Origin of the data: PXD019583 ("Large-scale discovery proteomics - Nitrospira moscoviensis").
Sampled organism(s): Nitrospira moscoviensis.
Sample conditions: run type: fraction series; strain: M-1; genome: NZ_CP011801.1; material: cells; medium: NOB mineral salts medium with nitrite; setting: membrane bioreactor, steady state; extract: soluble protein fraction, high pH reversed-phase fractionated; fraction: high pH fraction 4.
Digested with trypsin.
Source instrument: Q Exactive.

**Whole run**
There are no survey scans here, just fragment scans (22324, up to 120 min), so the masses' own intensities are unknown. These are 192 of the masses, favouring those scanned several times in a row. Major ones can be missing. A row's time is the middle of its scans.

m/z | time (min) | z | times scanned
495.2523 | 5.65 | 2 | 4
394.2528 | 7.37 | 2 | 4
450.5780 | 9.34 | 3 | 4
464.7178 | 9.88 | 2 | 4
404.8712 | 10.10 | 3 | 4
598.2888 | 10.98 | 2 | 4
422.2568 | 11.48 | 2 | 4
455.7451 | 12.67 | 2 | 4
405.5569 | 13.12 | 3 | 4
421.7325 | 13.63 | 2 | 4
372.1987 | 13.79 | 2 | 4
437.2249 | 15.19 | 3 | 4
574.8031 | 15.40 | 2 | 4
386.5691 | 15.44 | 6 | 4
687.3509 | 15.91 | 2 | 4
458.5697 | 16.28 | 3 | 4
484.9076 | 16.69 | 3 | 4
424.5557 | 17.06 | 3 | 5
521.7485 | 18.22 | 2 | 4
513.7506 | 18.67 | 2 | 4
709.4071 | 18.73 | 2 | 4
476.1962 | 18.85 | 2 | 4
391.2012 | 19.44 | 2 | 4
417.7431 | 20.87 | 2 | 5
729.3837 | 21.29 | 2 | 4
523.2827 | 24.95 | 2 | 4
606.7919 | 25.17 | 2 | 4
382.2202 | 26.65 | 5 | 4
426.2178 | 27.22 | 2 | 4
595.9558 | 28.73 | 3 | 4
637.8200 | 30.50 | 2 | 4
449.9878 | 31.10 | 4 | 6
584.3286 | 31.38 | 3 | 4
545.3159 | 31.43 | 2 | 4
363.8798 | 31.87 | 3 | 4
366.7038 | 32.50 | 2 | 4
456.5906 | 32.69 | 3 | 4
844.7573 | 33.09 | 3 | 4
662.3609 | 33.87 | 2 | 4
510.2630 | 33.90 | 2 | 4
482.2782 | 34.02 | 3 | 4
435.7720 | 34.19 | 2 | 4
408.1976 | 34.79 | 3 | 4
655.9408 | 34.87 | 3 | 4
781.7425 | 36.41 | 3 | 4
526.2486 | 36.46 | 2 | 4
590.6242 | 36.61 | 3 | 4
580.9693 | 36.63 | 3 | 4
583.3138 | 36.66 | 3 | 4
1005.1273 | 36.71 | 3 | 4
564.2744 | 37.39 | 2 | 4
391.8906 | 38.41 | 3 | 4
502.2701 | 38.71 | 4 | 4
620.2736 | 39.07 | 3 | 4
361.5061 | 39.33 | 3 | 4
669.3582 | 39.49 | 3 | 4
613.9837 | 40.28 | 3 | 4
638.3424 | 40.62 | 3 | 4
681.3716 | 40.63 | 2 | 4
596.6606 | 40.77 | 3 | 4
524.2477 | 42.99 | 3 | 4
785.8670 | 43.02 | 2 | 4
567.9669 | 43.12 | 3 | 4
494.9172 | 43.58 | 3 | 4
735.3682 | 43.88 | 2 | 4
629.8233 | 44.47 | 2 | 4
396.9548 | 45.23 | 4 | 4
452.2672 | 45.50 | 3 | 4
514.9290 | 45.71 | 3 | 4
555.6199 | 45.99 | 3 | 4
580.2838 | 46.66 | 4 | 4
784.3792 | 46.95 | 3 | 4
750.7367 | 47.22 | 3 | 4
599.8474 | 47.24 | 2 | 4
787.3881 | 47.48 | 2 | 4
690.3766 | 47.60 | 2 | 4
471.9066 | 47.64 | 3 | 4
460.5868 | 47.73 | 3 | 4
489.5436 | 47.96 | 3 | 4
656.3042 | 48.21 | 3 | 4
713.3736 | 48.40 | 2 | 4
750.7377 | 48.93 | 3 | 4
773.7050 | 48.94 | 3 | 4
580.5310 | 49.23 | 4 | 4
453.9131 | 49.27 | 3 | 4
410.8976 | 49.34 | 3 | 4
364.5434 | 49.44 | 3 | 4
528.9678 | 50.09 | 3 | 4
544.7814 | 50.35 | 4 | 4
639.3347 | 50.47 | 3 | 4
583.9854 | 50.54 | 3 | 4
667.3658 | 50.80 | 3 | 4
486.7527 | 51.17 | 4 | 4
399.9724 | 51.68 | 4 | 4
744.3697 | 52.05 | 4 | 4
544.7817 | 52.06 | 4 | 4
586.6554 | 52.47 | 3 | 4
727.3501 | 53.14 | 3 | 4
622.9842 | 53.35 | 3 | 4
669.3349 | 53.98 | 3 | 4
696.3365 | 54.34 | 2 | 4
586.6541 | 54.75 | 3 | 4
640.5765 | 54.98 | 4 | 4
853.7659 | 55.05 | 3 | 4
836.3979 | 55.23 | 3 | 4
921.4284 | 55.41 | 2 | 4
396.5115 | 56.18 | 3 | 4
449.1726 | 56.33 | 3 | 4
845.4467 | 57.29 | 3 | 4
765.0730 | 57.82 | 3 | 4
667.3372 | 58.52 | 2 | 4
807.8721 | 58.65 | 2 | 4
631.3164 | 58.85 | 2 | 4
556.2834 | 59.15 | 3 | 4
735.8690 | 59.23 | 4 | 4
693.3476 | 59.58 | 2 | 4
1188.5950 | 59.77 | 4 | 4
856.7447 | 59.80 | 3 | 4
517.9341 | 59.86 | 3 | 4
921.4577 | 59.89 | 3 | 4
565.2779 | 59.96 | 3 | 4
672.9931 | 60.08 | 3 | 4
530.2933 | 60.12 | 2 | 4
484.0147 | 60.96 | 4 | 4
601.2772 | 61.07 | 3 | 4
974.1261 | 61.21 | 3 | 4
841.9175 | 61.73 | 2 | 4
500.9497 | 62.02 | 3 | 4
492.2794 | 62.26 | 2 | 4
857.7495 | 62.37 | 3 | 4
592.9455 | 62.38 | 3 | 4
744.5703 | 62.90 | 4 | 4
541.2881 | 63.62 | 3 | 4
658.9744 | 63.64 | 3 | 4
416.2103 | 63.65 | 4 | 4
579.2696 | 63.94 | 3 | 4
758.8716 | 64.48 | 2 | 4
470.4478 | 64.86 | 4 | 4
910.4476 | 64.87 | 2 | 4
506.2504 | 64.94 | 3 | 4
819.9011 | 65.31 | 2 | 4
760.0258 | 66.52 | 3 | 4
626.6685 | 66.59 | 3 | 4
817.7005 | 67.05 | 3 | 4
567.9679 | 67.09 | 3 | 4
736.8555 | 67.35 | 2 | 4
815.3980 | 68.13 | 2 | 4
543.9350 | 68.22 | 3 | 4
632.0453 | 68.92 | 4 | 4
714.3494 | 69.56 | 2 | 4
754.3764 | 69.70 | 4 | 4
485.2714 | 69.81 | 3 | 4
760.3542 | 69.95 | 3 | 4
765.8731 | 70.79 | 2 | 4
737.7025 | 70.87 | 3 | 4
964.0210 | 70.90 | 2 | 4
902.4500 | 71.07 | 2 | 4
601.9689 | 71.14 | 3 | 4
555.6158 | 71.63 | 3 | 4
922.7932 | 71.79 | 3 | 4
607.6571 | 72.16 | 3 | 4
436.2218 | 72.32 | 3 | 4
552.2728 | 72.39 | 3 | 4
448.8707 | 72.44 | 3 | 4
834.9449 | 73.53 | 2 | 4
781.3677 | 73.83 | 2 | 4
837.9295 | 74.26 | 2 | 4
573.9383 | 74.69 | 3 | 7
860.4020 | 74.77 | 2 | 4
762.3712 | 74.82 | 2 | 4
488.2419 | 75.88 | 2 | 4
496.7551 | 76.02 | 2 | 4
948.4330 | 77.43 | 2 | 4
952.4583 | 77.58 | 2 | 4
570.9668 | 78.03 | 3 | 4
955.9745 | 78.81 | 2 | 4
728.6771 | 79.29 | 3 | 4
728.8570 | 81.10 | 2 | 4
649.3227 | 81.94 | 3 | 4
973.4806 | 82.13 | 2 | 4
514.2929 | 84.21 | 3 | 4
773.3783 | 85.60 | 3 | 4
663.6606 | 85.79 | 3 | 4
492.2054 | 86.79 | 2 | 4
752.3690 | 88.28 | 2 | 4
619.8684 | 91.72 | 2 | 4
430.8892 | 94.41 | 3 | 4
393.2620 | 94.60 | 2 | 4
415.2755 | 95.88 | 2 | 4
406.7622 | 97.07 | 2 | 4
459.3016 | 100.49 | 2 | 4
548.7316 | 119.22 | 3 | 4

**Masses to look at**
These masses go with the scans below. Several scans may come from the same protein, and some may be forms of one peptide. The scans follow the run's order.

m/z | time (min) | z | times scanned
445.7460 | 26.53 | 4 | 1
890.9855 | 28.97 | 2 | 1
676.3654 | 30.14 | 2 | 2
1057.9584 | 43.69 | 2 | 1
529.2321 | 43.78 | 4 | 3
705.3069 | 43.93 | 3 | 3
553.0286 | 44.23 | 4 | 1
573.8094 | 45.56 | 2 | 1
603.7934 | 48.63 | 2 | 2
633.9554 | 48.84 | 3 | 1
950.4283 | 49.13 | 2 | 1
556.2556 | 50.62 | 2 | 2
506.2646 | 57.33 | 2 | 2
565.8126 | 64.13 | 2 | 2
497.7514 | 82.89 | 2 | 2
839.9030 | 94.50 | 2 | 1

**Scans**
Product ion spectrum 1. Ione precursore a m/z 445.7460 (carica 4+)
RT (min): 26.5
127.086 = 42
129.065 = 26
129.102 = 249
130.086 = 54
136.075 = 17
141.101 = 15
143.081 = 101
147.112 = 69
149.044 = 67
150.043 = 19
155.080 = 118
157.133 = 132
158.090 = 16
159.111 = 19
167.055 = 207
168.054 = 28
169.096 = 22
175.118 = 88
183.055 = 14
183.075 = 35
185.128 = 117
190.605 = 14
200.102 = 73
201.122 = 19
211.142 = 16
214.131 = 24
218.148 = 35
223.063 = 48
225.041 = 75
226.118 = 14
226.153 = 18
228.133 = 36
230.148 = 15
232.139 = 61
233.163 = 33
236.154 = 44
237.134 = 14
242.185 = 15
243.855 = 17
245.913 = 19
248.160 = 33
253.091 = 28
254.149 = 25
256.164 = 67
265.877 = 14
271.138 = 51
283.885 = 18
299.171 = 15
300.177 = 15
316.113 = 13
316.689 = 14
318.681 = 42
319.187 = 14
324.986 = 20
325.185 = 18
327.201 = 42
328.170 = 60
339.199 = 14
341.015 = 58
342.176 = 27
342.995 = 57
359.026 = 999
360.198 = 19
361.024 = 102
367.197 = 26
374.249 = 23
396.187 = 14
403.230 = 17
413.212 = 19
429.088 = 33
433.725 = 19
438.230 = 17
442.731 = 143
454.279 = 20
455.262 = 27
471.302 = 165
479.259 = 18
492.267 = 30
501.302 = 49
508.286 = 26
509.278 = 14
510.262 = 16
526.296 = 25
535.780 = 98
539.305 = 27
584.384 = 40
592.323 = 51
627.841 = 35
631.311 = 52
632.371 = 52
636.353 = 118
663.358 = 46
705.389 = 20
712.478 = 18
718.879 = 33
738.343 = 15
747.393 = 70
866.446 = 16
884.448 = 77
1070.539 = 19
Proposed peptide: LAAAQAALSVHDGKGAATK [0.99]
Annotated peaks: {"129.10": "y1-H2O+", "130.09": "y1-NH3+", "147.11": "y1+", "157.13": "a2+", "185.13": "b2+", "200.10": "GAA internal", "230.15": "y2-H2O+", "248.16": "y2+", "256.16": "b3+", "271.14": "AAQ internal", "316.69": "y7++", "327.20": "b4+", "342.18": "AAAQ internal", "433.73": "y9-H2O++", "438.23": "b5-NH3+", "442.73": "y9++", "455.26": "b5+", "492.27": "y10++", "508.29": "b6-H2O+", "526.30": "b6+", "535.78": "y11++", "592.32": "y12++", "627.84": "y13++", "632.37": "y7+", "663.36": "y14++", "718.88": "y15-NH3++", "747.39": "y8+", "866.45": "y9-H2O+", "884.45": "y9+"}

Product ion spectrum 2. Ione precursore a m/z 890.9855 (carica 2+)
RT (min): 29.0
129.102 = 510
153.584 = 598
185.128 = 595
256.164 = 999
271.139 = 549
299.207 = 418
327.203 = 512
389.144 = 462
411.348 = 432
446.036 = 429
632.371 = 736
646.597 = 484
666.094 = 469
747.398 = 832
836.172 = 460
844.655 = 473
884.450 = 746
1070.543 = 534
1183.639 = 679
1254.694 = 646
Proposed peptide: LAAAQAALSVHDGKGAATK at M+1 [0.99]
Annotated peaks: {"129.10": "y1-H2O+", "185.13": "b2+", "256.16": "b3+", "271.14": "AAQ internal", "299.21": "a4+", "327.20": "b4+", "632.37": "y7+", "747.40": "y8+", "884.45": "y9+", "1070.54": "y11+", "1183.64": "y12+", "1254.69": "y13+"}

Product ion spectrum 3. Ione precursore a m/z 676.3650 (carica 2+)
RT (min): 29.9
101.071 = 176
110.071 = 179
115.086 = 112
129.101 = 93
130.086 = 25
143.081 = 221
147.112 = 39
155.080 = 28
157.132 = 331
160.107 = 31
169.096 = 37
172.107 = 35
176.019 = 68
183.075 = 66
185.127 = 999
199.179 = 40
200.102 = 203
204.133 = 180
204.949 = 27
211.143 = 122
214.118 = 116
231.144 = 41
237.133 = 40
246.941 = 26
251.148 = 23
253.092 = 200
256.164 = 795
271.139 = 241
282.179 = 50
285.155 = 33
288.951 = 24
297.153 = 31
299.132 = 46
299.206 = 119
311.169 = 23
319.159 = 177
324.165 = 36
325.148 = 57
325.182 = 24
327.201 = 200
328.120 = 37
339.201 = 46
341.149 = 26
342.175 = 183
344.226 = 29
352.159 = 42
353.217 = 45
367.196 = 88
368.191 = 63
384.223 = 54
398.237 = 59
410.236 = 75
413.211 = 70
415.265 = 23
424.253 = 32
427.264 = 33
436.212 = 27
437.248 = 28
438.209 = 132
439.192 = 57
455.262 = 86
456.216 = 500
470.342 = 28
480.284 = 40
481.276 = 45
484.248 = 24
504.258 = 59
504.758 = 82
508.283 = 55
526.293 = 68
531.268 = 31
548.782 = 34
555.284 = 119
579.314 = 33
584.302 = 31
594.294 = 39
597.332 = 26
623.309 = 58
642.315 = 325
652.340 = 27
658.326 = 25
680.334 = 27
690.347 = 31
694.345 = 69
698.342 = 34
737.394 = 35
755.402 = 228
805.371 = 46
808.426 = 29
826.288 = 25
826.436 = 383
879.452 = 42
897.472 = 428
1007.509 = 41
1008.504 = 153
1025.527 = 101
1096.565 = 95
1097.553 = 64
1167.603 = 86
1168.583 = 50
Relative to scan 1, the neutral mass is about 428.24 Da lighter. Recurring here: scan 1's b2+, b3+, b4+, b5+, b6+ and y1+. Moved by the same mass: scan 1's y7+ to 204.13 (y2+ here), y8+ to 319.16 (y3+ here), y9+ to 456.22 (y4+ here).
Proposed peptide: LAAAQAALSVHDGK [0.99]
Annotated peaks: {"101.07": "immonium Q", "110.07": "immonium H", "115.09": "AA-CO internal", "129.10": "y1-H2O+", "130.09": "y1-NH3+", "143.08": "AA internal", "147.11": "y1+", "157.13": "a2+", "172.11": "AQ-CO internal", "185.13": "b2+", "200.10": "AQ internal", "204.13": "y2+", "214.12": "AAA internal", "237.13": "VH internal", "253.09": "HD internal", "256.16": "b3+", "271.14": "AAQ internal", "299.21": "a4+", "319.16": "y3+", "324.17": "SVH internal", "327.20": "b4+", "342.18": "AAAQ internal", "352.16": "VHD internal", "384.22": "QAAL internal", "427.26": "a5+", "437.25": "b5-H2O+", "438.21": "y4-H2O+", "439.19": "y4-NH3+", "455.26": "b5+", "456.22": "y4+", "504.26": "y10-H2O++", "504.76": "y10-NH3++", "508.28": "b6-H2O+", "526.29": "b6+", "548.78": "y11++", "555.28": "y5+", "584.30": "y12++", "597.33": "b7+", "642.32": "y6+", "737.39": "y7-H2O+", "755.40": "y7+", "808.43": "y8-H2O+", "826.44": "y8+", "897.47": "y9+", "1008.50": "y10-NH3+", "1025.53": "y10+", "1096.57": "y11+", "1167.60": "y12+"}

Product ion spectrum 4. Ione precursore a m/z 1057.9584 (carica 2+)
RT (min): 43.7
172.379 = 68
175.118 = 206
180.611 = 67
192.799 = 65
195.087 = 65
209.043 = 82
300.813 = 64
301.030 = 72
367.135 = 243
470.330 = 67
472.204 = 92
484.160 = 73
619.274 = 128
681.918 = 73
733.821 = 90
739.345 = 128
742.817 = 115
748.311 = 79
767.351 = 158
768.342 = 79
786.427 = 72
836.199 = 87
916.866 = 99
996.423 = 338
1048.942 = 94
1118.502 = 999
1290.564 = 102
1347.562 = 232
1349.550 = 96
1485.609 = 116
Proposed peptide: LGIC(cam)GEHGGDPSSVEFC(cam)HR at M+1 [0.90]
Annotated peaks: {"175.12": "y1+", "195.09": "HG internal", "367.14": "HGGD internal", "472.20": "y3+", "484.16": "C(cam)GEH internal", "619.27": "y4+", "733.82": "y13-H2O++", "742.82": "y13++", "748.31": "y5+", "767.35": "b7+", "996.42": "b10+", "1048.94": "precursor-NH3++", "1118.50": "y9+", "1290.56": "y11+", "1347.56": "y12+"}

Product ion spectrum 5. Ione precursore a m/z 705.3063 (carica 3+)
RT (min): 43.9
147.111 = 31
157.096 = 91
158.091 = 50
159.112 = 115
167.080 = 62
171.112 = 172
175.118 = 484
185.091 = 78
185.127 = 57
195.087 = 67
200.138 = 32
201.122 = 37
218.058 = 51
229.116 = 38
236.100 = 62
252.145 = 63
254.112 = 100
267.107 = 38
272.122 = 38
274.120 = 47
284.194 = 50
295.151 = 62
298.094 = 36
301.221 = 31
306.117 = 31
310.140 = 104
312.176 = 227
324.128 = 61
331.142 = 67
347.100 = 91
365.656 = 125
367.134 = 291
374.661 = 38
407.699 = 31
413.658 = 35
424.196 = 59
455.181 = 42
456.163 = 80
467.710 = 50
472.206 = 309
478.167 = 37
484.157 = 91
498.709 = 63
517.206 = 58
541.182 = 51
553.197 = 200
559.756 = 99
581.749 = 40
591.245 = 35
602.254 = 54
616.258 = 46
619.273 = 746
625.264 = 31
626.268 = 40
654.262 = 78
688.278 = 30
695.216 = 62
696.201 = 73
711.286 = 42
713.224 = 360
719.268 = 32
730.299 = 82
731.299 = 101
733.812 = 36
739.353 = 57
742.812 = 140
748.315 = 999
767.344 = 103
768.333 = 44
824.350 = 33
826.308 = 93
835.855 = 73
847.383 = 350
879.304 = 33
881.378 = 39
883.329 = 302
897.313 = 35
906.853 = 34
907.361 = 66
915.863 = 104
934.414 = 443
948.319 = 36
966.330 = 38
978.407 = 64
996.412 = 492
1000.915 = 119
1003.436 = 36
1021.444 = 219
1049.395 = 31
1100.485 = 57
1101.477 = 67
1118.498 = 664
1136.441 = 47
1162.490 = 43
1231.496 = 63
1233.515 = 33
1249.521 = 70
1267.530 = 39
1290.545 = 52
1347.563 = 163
Proposed peptide: LGIC(cam)GEHGGDPSSVEFC(cam)HR [0.99]
Annotated peaks: {"157.10": "PS-CO internal", "158.09": "y1-NH3+", "167.08": "PS-H2O internal", "171.11": "b2+", "175.12": "y1+", "185.09": "PS internal", "195.09": "HG internal", "201.12": "VE-CO internal", "218.06": "C(cam)G internal", "229.12": "VE internal", "254.11": "PSS-H2O internal", "267.11": "EH internal", "272.12": "PSS internal", "274.12": "IC(cam) internal", "284.19": "b3+", "295.15": "y2-NH3+", "298.09": "C(cam)H internal", "306.12": "GEH-H2O internal", "310.14": "y4++", "312.18": "y2+", "324.13": "GEH internal", "331.14": "GIC(cam) internal", "347.10": "C(cam)GE internal", "365.66": "y5-H2O++", "367.13": "HGGD internal", "374.66": "y5++", "424.20": "y6++", "455.18": "y3-NH3+", "467.71": "y7++", "472.21": "y3+", "484.16": "C(cam)GEH internal", "498.71": "b10++", "559.76": "y9++", "581.75": "b12-H2O++", "619.27": "y4+", "625.26": "b13-H2O++", "730.30": "y5-H2O+", "733.81": "y13-H2O++", "739.35": "a7+", "742.81": "y13++", "748.32": "y5+", "767.34": "b7+", "835.86": "y15++", "847.38": "y6+", "906.85": "y16-H2O++", "907.36": "y16-H2O++ iso1", "915.86": "y16++", "934.41": "y7+", "978.41": "b10-H2O+", "996.41": "b10+", "1000.92": "y18++", "1003.44": "y8-H2O+", "1021.44": "y8+", "1100.49": "y9-H2O+", "1101.48": "y9-NH3+", "1118.50": "y9+", "1162.49": "b12-H2O+", "1233.52": "y10+", "1249.52": "b13-H2O+", "1267.53": "b13+", "1290.55": "y11+", "1347.56": "y12+"}

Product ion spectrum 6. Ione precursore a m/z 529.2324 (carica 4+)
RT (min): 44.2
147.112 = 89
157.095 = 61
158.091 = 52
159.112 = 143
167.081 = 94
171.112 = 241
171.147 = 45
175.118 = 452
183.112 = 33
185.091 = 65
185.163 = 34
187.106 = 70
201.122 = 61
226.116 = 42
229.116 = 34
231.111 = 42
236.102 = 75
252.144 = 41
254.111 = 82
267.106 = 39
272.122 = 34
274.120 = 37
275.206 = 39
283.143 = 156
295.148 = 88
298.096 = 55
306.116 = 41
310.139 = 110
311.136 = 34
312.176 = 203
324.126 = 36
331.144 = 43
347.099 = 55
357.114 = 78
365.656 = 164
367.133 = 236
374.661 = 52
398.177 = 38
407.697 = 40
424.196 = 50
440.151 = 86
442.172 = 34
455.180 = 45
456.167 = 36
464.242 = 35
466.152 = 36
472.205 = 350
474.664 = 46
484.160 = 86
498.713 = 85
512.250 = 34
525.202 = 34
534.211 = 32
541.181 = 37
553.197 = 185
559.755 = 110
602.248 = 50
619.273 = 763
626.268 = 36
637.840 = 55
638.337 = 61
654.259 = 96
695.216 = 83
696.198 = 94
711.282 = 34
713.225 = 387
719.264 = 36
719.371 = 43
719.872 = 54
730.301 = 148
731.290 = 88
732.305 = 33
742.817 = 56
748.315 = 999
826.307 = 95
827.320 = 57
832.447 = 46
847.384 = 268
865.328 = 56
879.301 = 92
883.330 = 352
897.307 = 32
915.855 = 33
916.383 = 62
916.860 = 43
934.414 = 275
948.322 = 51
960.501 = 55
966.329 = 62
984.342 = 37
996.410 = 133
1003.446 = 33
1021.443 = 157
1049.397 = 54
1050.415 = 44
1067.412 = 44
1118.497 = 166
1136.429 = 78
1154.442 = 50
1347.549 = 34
Same neutral mass as scan 5, in a different charge state and at about the same time. Shared peaks include that scan's y6+, y6++, y7+, y8+, y9+, y9++, y13++ and y16++.
Proposed peptide: LGIC(cam)GEHGGDPSSVEFC(cam)HR [0.99]
Annotated peaks: {"157.10": "PS-CO internal", "158.09": "y1-NH3+", "159.11": "SV-CO internal", "167.08": "PS-H2O internal", "171.11": "b2+", "175.12": "y1+", "185.09": "PS internal", "187.11": "SV internal", "201.12": "VE-CO internal", "229.12": "VE internal", "254.11": "PSS-H2O internal", "267.11": "EH internal", "272.12": "PSS internal", "274.12": "IC(cam) internal", "295.15": "y2-NH3+", "298.10": "C(cam)H internal", "306.12": "GEH-H2O internal", "310.14": "y4++", "312.18": "y2+", "324.13": "GEH internal", "331.14": "GIC(cam) internal", "347.10": "C(cam)GE internal", "365.66": "y5-H2O++", "367.13": "HGGD internal", "374.66": "y5++", "424.20": "y6++", "455.18": "y3-NH3+", "472.21": "y3+", "484.16": "C(cam)GEH internal", "498.71": "b10++", "559.76": "y9++", "602.25": "y4-NH3+", "619.27": "y4+", "730.30": "y5-H2O+", "731.29": "y5-NH3+", "742.82": "y13++", "748.32": "y5+", "847.38": "y6+", "915.86": "y16++", "934.41": "y7+", "996.41": "b10+", "1003.45": "y8-H2O+", "1021.44": "y8+", "1118.50": "y9+"}

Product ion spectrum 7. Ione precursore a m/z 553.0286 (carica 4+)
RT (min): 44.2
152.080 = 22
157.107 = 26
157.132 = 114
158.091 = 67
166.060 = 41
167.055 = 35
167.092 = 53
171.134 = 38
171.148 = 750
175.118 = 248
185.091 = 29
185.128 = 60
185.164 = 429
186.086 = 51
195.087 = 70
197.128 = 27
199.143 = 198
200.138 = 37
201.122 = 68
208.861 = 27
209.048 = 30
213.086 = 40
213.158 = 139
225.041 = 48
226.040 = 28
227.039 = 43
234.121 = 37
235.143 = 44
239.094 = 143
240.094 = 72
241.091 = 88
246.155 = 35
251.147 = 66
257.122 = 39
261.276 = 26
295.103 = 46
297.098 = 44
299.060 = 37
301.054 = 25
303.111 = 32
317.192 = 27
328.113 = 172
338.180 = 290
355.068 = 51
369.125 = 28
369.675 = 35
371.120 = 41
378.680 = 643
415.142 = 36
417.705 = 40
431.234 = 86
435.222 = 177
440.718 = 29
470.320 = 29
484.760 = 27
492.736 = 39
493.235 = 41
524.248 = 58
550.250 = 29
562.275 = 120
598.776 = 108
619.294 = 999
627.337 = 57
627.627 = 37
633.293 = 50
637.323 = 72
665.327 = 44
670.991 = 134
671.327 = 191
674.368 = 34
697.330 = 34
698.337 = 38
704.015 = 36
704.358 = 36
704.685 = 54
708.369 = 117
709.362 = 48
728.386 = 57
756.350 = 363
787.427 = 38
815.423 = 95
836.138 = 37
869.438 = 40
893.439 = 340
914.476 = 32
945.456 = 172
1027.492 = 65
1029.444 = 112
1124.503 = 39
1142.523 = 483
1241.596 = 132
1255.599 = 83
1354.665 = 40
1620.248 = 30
Proposed peptide: VVLVREETSPDDIHGMNAAR [0.99]
Annotated peaks: {"157.11": "y1-H2O+", "158.09": "y1-NH3+", "167.09": "HG-CO internal", "171.15": "a2+", "175.12": "y1+", "185.09": "SP internal", "185.16": "VL-CO internal", "186.09": "NA internal", "195.09": "HG internal", "199.14": "b2+", "213.09": "PD internal", "213.16": "VL internal", "246.16": "y2+", "251.15": "IH internal", "257.12": "NAA internal", "303.11": "GMN internal", "317.19": "y3+", "328.11": "PDD internal", "378.68": "y7++", "415.14": "SPDD internal", "431.23": "y4+", "435.22": "y8++", "492.74": "y9++", "493.24": "y9++ iso1", "550.25": "y10++", "562.28": "y5+", "598.78": "y11++", "619.29": "y6+", "633.29": "y17+++", "670.99": "y18+++", "671.33": "y18+++ iso1", "704.02": "y19+++", "756.35": "y7+", "869.44": "y8+"}

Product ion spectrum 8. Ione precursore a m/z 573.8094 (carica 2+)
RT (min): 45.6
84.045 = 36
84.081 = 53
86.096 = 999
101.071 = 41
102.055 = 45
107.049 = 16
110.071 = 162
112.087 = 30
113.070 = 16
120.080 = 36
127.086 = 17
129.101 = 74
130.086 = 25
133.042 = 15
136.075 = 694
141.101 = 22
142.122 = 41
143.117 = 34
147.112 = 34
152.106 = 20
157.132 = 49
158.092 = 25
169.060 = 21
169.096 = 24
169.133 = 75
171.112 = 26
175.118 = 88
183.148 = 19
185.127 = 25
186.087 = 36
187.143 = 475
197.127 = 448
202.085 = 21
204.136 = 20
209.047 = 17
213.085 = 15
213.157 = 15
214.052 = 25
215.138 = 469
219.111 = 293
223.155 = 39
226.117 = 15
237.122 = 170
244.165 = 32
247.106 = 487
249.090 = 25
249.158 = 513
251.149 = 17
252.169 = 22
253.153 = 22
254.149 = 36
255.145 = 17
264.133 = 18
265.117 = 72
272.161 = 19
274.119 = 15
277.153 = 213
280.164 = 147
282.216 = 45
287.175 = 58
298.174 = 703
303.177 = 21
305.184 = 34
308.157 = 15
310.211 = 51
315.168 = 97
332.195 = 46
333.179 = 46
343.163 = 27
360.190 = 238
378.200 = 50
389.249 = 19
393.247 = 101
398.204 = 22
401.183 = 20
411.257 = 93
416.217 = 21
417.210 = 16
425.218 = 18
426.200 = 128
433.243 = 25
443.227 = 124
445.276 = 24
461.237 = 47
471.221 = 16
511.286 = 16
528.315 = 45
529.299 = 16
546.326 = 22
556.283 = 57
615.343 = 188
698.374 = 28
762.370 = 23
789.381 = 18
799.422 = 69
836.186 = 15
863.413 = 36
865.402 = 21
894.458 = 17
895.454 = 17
Proposed peptide: LGITM(ox)PEITR [0.99]
Annotated peaks: {"84.05": "immonium E-H2O", "86.10": "immonium L/I", "102.06": "immonium E", "112.09": "immonium R-NH3", "143.12": "a2+", "158.09": "y1-NH3+", "171.11": "b2+", "175.12": "y1+", "389.25": "y3+", "615.34": "y5+", "698.37": "y6-CH4SO+", "762.37": "y6+", "799.42": "y7-CH4SO+"}

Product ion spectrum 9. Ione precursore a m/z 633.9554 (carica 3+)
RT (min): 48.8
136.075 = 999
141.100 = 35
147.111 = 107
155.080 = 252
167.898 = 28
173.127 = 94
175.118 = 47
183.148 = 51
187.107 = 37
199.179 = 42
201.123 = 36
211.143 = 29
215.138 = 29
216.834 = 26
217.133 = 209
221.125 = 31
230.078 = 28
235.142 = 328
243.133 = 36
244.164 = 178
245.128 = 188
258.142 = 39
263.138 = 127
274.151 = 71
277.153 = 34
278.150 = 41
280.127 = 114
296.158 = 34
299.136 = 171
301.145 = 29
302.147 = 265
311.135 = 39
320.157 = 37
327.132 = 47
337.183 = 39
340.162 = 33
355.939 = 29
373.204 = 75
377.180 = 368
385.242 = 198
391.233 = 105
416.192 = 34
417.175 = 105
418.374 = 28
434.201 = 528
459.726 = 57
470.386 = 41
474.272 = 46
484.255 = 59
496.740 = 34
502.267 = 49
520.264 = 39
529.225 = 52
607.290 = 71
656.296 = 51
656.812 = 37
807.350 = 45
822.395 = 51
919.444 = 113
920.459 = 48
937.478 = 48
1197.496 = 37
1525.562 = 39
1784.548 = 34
Proposed peptide: YVYYFGDGKAEGASNMK [0.90]
Annotated peaks: {"136.08": "immonium Y", "147.11": "y1+", "235.14": "a2+", "245.13": "b2-H2O+", "263.14": "b2+", "278.15": "y2+", "496.74": "y10++", "656.30": "y13++"}

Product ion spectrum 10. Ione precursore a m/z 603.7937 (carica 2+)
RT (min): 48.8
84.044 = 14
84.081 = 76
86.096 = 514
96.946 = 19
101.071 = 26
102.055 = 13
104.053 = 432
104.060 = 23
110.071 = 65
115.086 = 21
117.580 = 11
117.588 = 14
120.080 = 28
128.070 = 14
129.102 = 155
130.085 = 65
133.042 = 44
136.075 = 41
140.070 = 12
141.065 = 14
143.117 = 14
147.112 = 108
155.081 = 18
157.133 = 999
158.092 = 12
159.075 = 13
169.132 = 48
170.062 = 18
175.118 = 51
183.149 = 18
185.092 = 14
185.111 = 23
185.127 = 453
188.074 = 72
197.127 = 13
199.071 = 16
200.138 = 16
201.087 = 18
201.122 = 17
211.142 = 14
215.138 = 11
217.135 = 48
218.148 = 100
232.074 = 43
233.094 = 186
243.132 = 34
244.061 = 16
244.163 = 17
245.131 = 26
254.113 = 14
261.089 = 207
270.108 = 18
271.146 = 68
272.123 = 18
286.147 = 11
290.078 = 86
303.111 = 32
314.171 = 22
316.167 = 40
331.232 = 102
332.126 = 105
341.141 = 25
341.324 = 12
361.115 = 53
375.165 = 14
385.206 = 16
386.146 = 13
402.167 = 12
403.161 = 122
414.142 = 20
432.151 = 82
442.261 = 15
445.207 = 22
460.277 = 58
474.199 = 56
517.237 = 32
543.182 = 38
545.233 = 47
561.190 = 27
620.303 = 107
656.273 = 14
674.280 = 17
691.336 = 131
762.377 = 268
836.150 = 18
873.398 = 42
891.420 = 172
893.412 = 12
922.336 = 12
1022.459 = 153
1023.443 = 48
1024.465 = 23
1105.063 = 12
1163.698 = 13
Proposed peptide: AIMEAAC(cam)ELAK [0.99]
Annotated peaks: {"84.04": "immonium E-H2O", "84.08": "immonium K-NH3", "86.10": "immonium L/I", "102.06": "immonium E", "104.05": "immonium M", "129.10": "y1-H2O+", "130.09": "y1-NH3+", "133.04": "immonium C(cam)", "147.11": "y1+", "157.13": "a2+", "185.13": "b2+", "200.14": "y2-H2O+", "201.09": "EA internal", "201.12": "y2-NH3+", "215.14": "EL-CO internal", "217.14": "IM-CO internal", "218.15": "y2+", "232.07": "AC(cam) internal", "233.09": "ME-CO internal", "243.13": "EL internal", "245.13": "IM internal", "254.11": "EAA-H2O internal", "261.09": "ME internal", "272.12": "EAA internal", "290.08": "C(cam)E internal", "303.11": "AAC(cam) internal", "314.17": "ELA internal", "316.17": "b3+", "331.23": "y3+", "332.13": "MEA internal", "361.12": "AC(cam)E internal", "403.16": "C(cam)EL internal", "432.15": "EAAC(cam) internal", "442.26": "y4-H2O+", "445.21": "b4+", "460.28": "y4+", "474.20": "AC(cam)EL internal", "620.30": "y5+", "691.34": "y6+", "762.38": "y7+", "891.42": "y8+", "1022.46": "y9+"}

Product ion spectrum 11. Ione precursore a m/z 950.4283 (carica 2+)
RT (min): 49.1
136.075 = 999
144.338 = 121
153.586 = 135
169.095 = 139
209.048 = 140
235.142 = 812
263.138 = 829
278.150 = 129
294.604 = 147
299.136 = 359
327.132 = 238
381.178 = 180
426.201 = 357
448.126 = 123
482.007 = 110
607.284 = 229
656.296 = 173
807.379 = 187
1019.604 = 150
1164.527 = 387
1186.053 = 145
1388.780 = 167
The same neutral mass as scan 9, in a different charge state and at about the same time. Shared peaks include scan 9's b2+, y2+ and y13++.
Proposed peptide: YVYYFGDGKAEGASNMK [0.90]
Annotated peaks: {"136.08": "immonium Y", "235.14": "a2+", "263.14": "b2+", "278.15": "y2+", "299.14": "YY-CO internal", "327.13": "YY internal", "426.20": "b3+", "607.28": "y6+", "656.30": "y13++", "1164.53": "b10+"}

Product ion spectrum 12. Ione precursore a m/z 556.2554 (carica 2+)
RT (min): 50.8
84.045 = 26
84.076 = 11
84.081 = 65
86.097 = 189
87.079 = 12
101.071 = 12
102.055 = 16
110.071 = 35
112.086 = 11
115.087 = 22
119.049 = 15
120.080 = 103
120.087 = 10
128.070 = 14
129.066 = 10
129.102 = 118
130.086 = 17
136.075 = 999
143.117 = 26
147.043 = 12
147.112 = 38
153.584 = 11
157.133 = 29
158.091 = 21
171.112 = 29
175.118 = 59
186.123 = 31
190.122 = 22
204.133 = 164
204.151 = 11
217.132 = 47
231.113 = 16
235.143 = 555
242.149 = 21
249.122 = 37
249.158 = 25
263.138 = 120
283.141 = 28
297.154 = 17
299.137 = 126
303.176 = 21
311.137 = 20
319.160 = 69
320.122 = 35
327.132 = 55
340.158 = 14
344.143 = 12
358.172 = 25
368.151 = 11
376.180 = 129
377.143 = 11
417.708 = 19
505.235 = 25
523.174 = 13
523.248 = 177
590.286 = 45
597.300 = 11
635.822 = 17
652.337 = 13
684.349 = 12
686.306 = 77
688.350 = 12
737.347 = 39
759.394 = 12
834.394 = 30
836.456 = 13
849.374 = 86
Proposed peptide: YVYYFGDGK [0.99]
Annotated peaks: {"84.08": "immonium K-NH3", "120.08": "immonium F", "129.10": "y1-H2O+", "130.09": "y1-NH3+", "136.08": "immonium Y", "147.11": "y1+", "186.12": "y2-H2O+", "204.13": "y2+", "235.14": "a2+", "263.14": "b2+", "283.14": "YF-CO internal", "299.14": "YY-CO internal", "311.14": "YF internal", "319.16": "y3+", "320.12": "FGD internal", "327.13": "YY internal", "358.17": "y4-H2O+", "376.18": "y4+", "377.14": "FGDG internal", "505.24": "y5-H2O+", "523.25": "y5+", "686.31": "y6+", "849.37": "y7+"}

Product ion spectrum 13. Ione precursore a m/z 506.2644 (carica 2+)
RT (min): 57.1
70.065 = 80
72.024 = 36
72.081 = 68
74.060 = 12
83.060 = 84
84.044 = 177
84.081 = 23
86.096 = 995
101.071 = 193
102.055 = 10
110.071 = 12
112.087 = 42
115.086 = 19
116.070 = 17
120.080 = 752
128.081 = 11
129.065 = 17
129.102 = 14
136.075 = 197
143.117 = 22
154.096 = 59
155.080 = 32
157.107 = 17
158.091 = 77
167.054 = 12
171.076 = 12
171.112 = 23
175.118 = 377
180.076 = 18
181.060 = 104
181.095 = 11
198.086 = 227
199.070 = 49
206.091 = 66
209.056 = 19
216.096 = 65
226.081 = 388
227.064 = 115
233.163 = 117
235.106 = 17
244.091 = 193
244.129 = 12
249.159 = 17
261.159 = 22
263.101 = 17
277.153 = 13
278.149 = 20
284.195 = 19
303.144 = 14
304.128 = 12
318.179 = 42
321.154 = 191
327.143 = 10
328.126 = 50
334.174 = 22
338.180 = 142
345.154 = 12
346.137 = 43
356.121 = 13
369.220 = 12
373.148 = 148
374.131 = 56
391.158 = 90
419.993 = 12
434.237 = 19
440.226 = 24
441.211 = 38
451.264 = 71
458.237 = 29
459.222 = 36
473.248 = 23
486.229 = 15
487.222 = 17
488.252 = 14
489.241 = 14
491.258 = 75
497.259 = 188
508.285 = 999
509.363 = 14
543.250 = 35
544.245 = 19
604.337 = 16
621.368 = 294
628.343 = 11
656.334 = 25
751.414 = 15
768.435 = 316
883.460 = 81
Proposed peptide: QDFIGLYR [0.99]
Annotated peaks: {"84.04": "immonium Q-NH3", "86.10": "immonium L/I", "101.07": "a1+", "112.09": "immonium R-NH3", "120.08": "immonium F", "136.08": "immonium Y", "143.12": "IG-CO internal", "157.11": "y1-H2O+", "158.09": "y1-NH3+", "171.11": "IG internal", "175.12": "y1+", "216.10": "a2+", "226.08": "b2-H2O+", "227.06": "b2-NH3+", "233.16": "FI-CO internal", "235.11": "DF-CO internal", "244.09": "b2+", "249.16": "LY-CO internal", "261.16": "FI internal", "263.10": "DF internal", "277.15": "LY internal", "284.20": "IGL internal", "318.18": "FIG internal", "321.15": "y2-NH3+", "334.17": "GLY internal", "338.18": "y2+", "373.15": "b3-H2O+", "374.13": "b3-NH3+", "391.16": "b3+", "434.24": "y3-NH3+", "451.26": "y3+", "486.23": "b4-H2O+", "491.26": "y4-NH3+", "497.26": "precursor-H2O++", "508.29": "y4+", "543.25": "b5-H2O+", "604.34": "y5-NH3+", "621.37": "y5+", "656.33": "b6-H2O+", "751.41": "y6-NH3+", "768.44": "y6+", "883.46": "y7+"}

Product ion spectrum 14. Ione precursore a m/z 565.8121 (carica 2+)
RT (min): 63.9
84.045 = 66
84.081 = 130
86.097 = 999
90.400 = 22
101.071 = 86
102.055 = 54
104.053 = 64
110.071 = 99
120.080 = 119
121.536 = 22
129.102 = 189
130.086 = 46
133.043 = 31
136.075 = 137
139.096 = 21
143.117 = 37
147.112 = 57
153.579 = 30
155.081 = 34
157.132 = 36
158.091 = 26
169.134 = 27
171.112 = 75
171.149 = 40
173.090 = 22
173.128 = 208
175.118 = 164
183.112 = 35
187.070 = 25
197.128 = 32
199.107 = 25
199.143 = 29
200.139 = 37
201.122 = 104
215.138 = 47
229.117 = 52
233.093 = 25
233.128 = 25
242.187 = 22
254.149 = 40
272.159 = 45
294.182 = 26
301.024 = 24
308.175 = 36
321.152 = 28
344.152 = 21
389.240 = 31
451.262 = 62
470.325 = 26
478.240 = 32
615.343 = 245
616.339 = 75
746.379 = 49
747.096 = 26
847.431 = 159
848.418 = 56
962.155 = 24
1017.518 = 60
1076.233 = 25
Against scan 8, this peptide measures about 15.99 Da lighter. Recurring here: that scan's b2+, y1+ and y5+. Shifted by that mass: that scan's y6+ to 746.38.
Proposed peptide: LGITMPEITR [0.99]
Annotated peaks: {"84.05": "immonium E-H2O", "86.10": "immonium L/I", "102.06": "immonium E", "104.05": "immonium M", "143.12": "a2+", "158.09": "y1-NH3+", "171.11": "b2+", "175.12": "y1+", "197.13": "IT-H2O internal", "215.14": "IT internal", "233.09": "TM internal", "254.15": "GIT-H2O internal", "272.16": "GIT internal", "308.18": "y5++", "615.34": "y5+", "746.38": "y6+", "847.43": "y7+"}

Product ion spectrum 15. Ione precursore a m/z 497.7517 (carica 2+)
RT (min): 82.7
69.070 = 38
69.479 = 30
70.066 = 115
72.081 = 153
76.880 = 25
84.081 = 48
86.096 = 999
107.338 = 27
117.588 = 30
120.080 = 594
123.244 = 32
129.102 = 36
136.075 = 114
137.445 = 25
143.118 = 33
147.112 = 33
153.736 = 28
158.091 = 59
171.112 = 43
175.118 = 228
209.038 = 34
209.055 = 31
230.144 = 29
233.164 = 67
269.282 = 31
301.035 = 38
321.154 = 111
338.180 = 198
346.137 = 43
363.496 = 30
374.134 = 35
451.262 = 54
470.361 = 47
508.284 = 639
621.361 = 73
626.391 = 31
Against scan 13, this peptide measures about 17.03 Da lighter. Recurring here: that scan's y1+, y2+, y3+, y4+ and y5+. Shifted by that mass: scan 13's b3+ to 374.13.
Proposed peptide: (pyro)-QDFIGLYR [0.99]
Annotated peaks: {"86.10": "immonium L/I", "120.08": "immonium F", "136.08": "immonium Y", "143.12": "IG-CO internal", "158.09": "y1-NH3+", "171.11": "IG internal", "175.12": "y1+", "209.06": "b2-H2O+", "321.15": "y2-NH3+", "338.18": "y2+", "346.14": "a3+", "374.13": "b3+", "451.26": "y3+", "508.28": "y4+", "621.36": "y5+"}

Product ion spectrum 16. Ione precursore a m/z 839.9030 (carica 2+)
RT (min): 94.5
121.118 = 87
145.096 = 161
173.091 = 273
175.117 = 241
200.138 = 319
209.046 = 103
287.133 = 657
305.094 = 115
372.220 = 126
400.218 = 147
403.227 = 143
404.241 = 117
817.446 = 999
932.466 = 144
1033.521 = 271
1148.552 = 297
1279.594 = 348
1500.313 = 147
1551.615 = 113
Proposed peptide: TANIMDTDPFAVLDR [0.99]
Annotated peaks: {"145.10": "a2+", "173.09": "b2+", "175.12": "y1+", "287.13": "b3+", "372.22": "a4+", "400.22": "b4+", "403.23": "y3+", "817.45": "y7+", "932.47": "y8+", "1033.52": "y9+", "1148.55": "y10+", "1279.59": "y11+"}

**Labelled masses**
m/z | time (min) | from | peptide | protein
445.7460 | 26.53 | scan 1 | LAAAQAALSVHDGKGAATK | ppdK
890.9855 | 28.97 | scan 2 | LAAAQAALSVHDGKGAATK at M+1 | ppdK
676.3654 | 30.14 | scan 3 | LAAAQAALSVHDGK | ppdK
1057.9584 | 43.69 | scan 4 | LGIC(cam)GEHGGDPSSVEFC(cam)HR at M+1 | ppdK
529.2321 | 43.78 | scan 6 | LGIC(cam)GEHGGDPSSVEFC(cam)HR | ppdK
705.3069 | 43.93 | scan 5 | LGIC(cam)GEHGGDPSSVEFC(cam)HR | ppdK
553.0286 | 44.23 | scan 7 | VVLVREETSPDDIHGMNAAR | ppdK
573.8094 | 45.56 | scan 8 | LGITM(ox)PEITR | ppdK
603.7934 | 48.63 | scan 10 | AIMEAAC(cam)ELAK | ppdK
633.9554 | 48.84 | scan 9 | YVYYFGDGKAEGASNMK | ppdK
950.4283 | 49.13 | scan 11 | YVYYFGDGKAEGASNMK | ppdK
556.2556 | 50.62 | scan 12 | YVYYFGDGK | ppdK
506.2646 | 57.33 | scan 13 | QDFIGLYR | ppdK
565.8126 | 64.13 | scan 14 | LGITMPEITR | ppdK
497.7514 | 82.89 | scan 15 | (pyro)-QDFIGLYR | ppdK
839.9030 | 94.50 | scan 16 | TANIMDTDPFAVLDR | ppdK

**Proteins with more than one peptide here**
- Scans 1, 2, 3, 4, 5, 6, 7, 8, 9, 10, 11, 12, 13, 14, 15 and 16: 10 peptides of Pyruvate, phosphate dikinase (ppdK, A0A0K2GF53). These scans cover residues 5-21, 428-447, 618-625, 695-704, 709-719, 816-830, 853-871 and 889-907 of its 935 residues.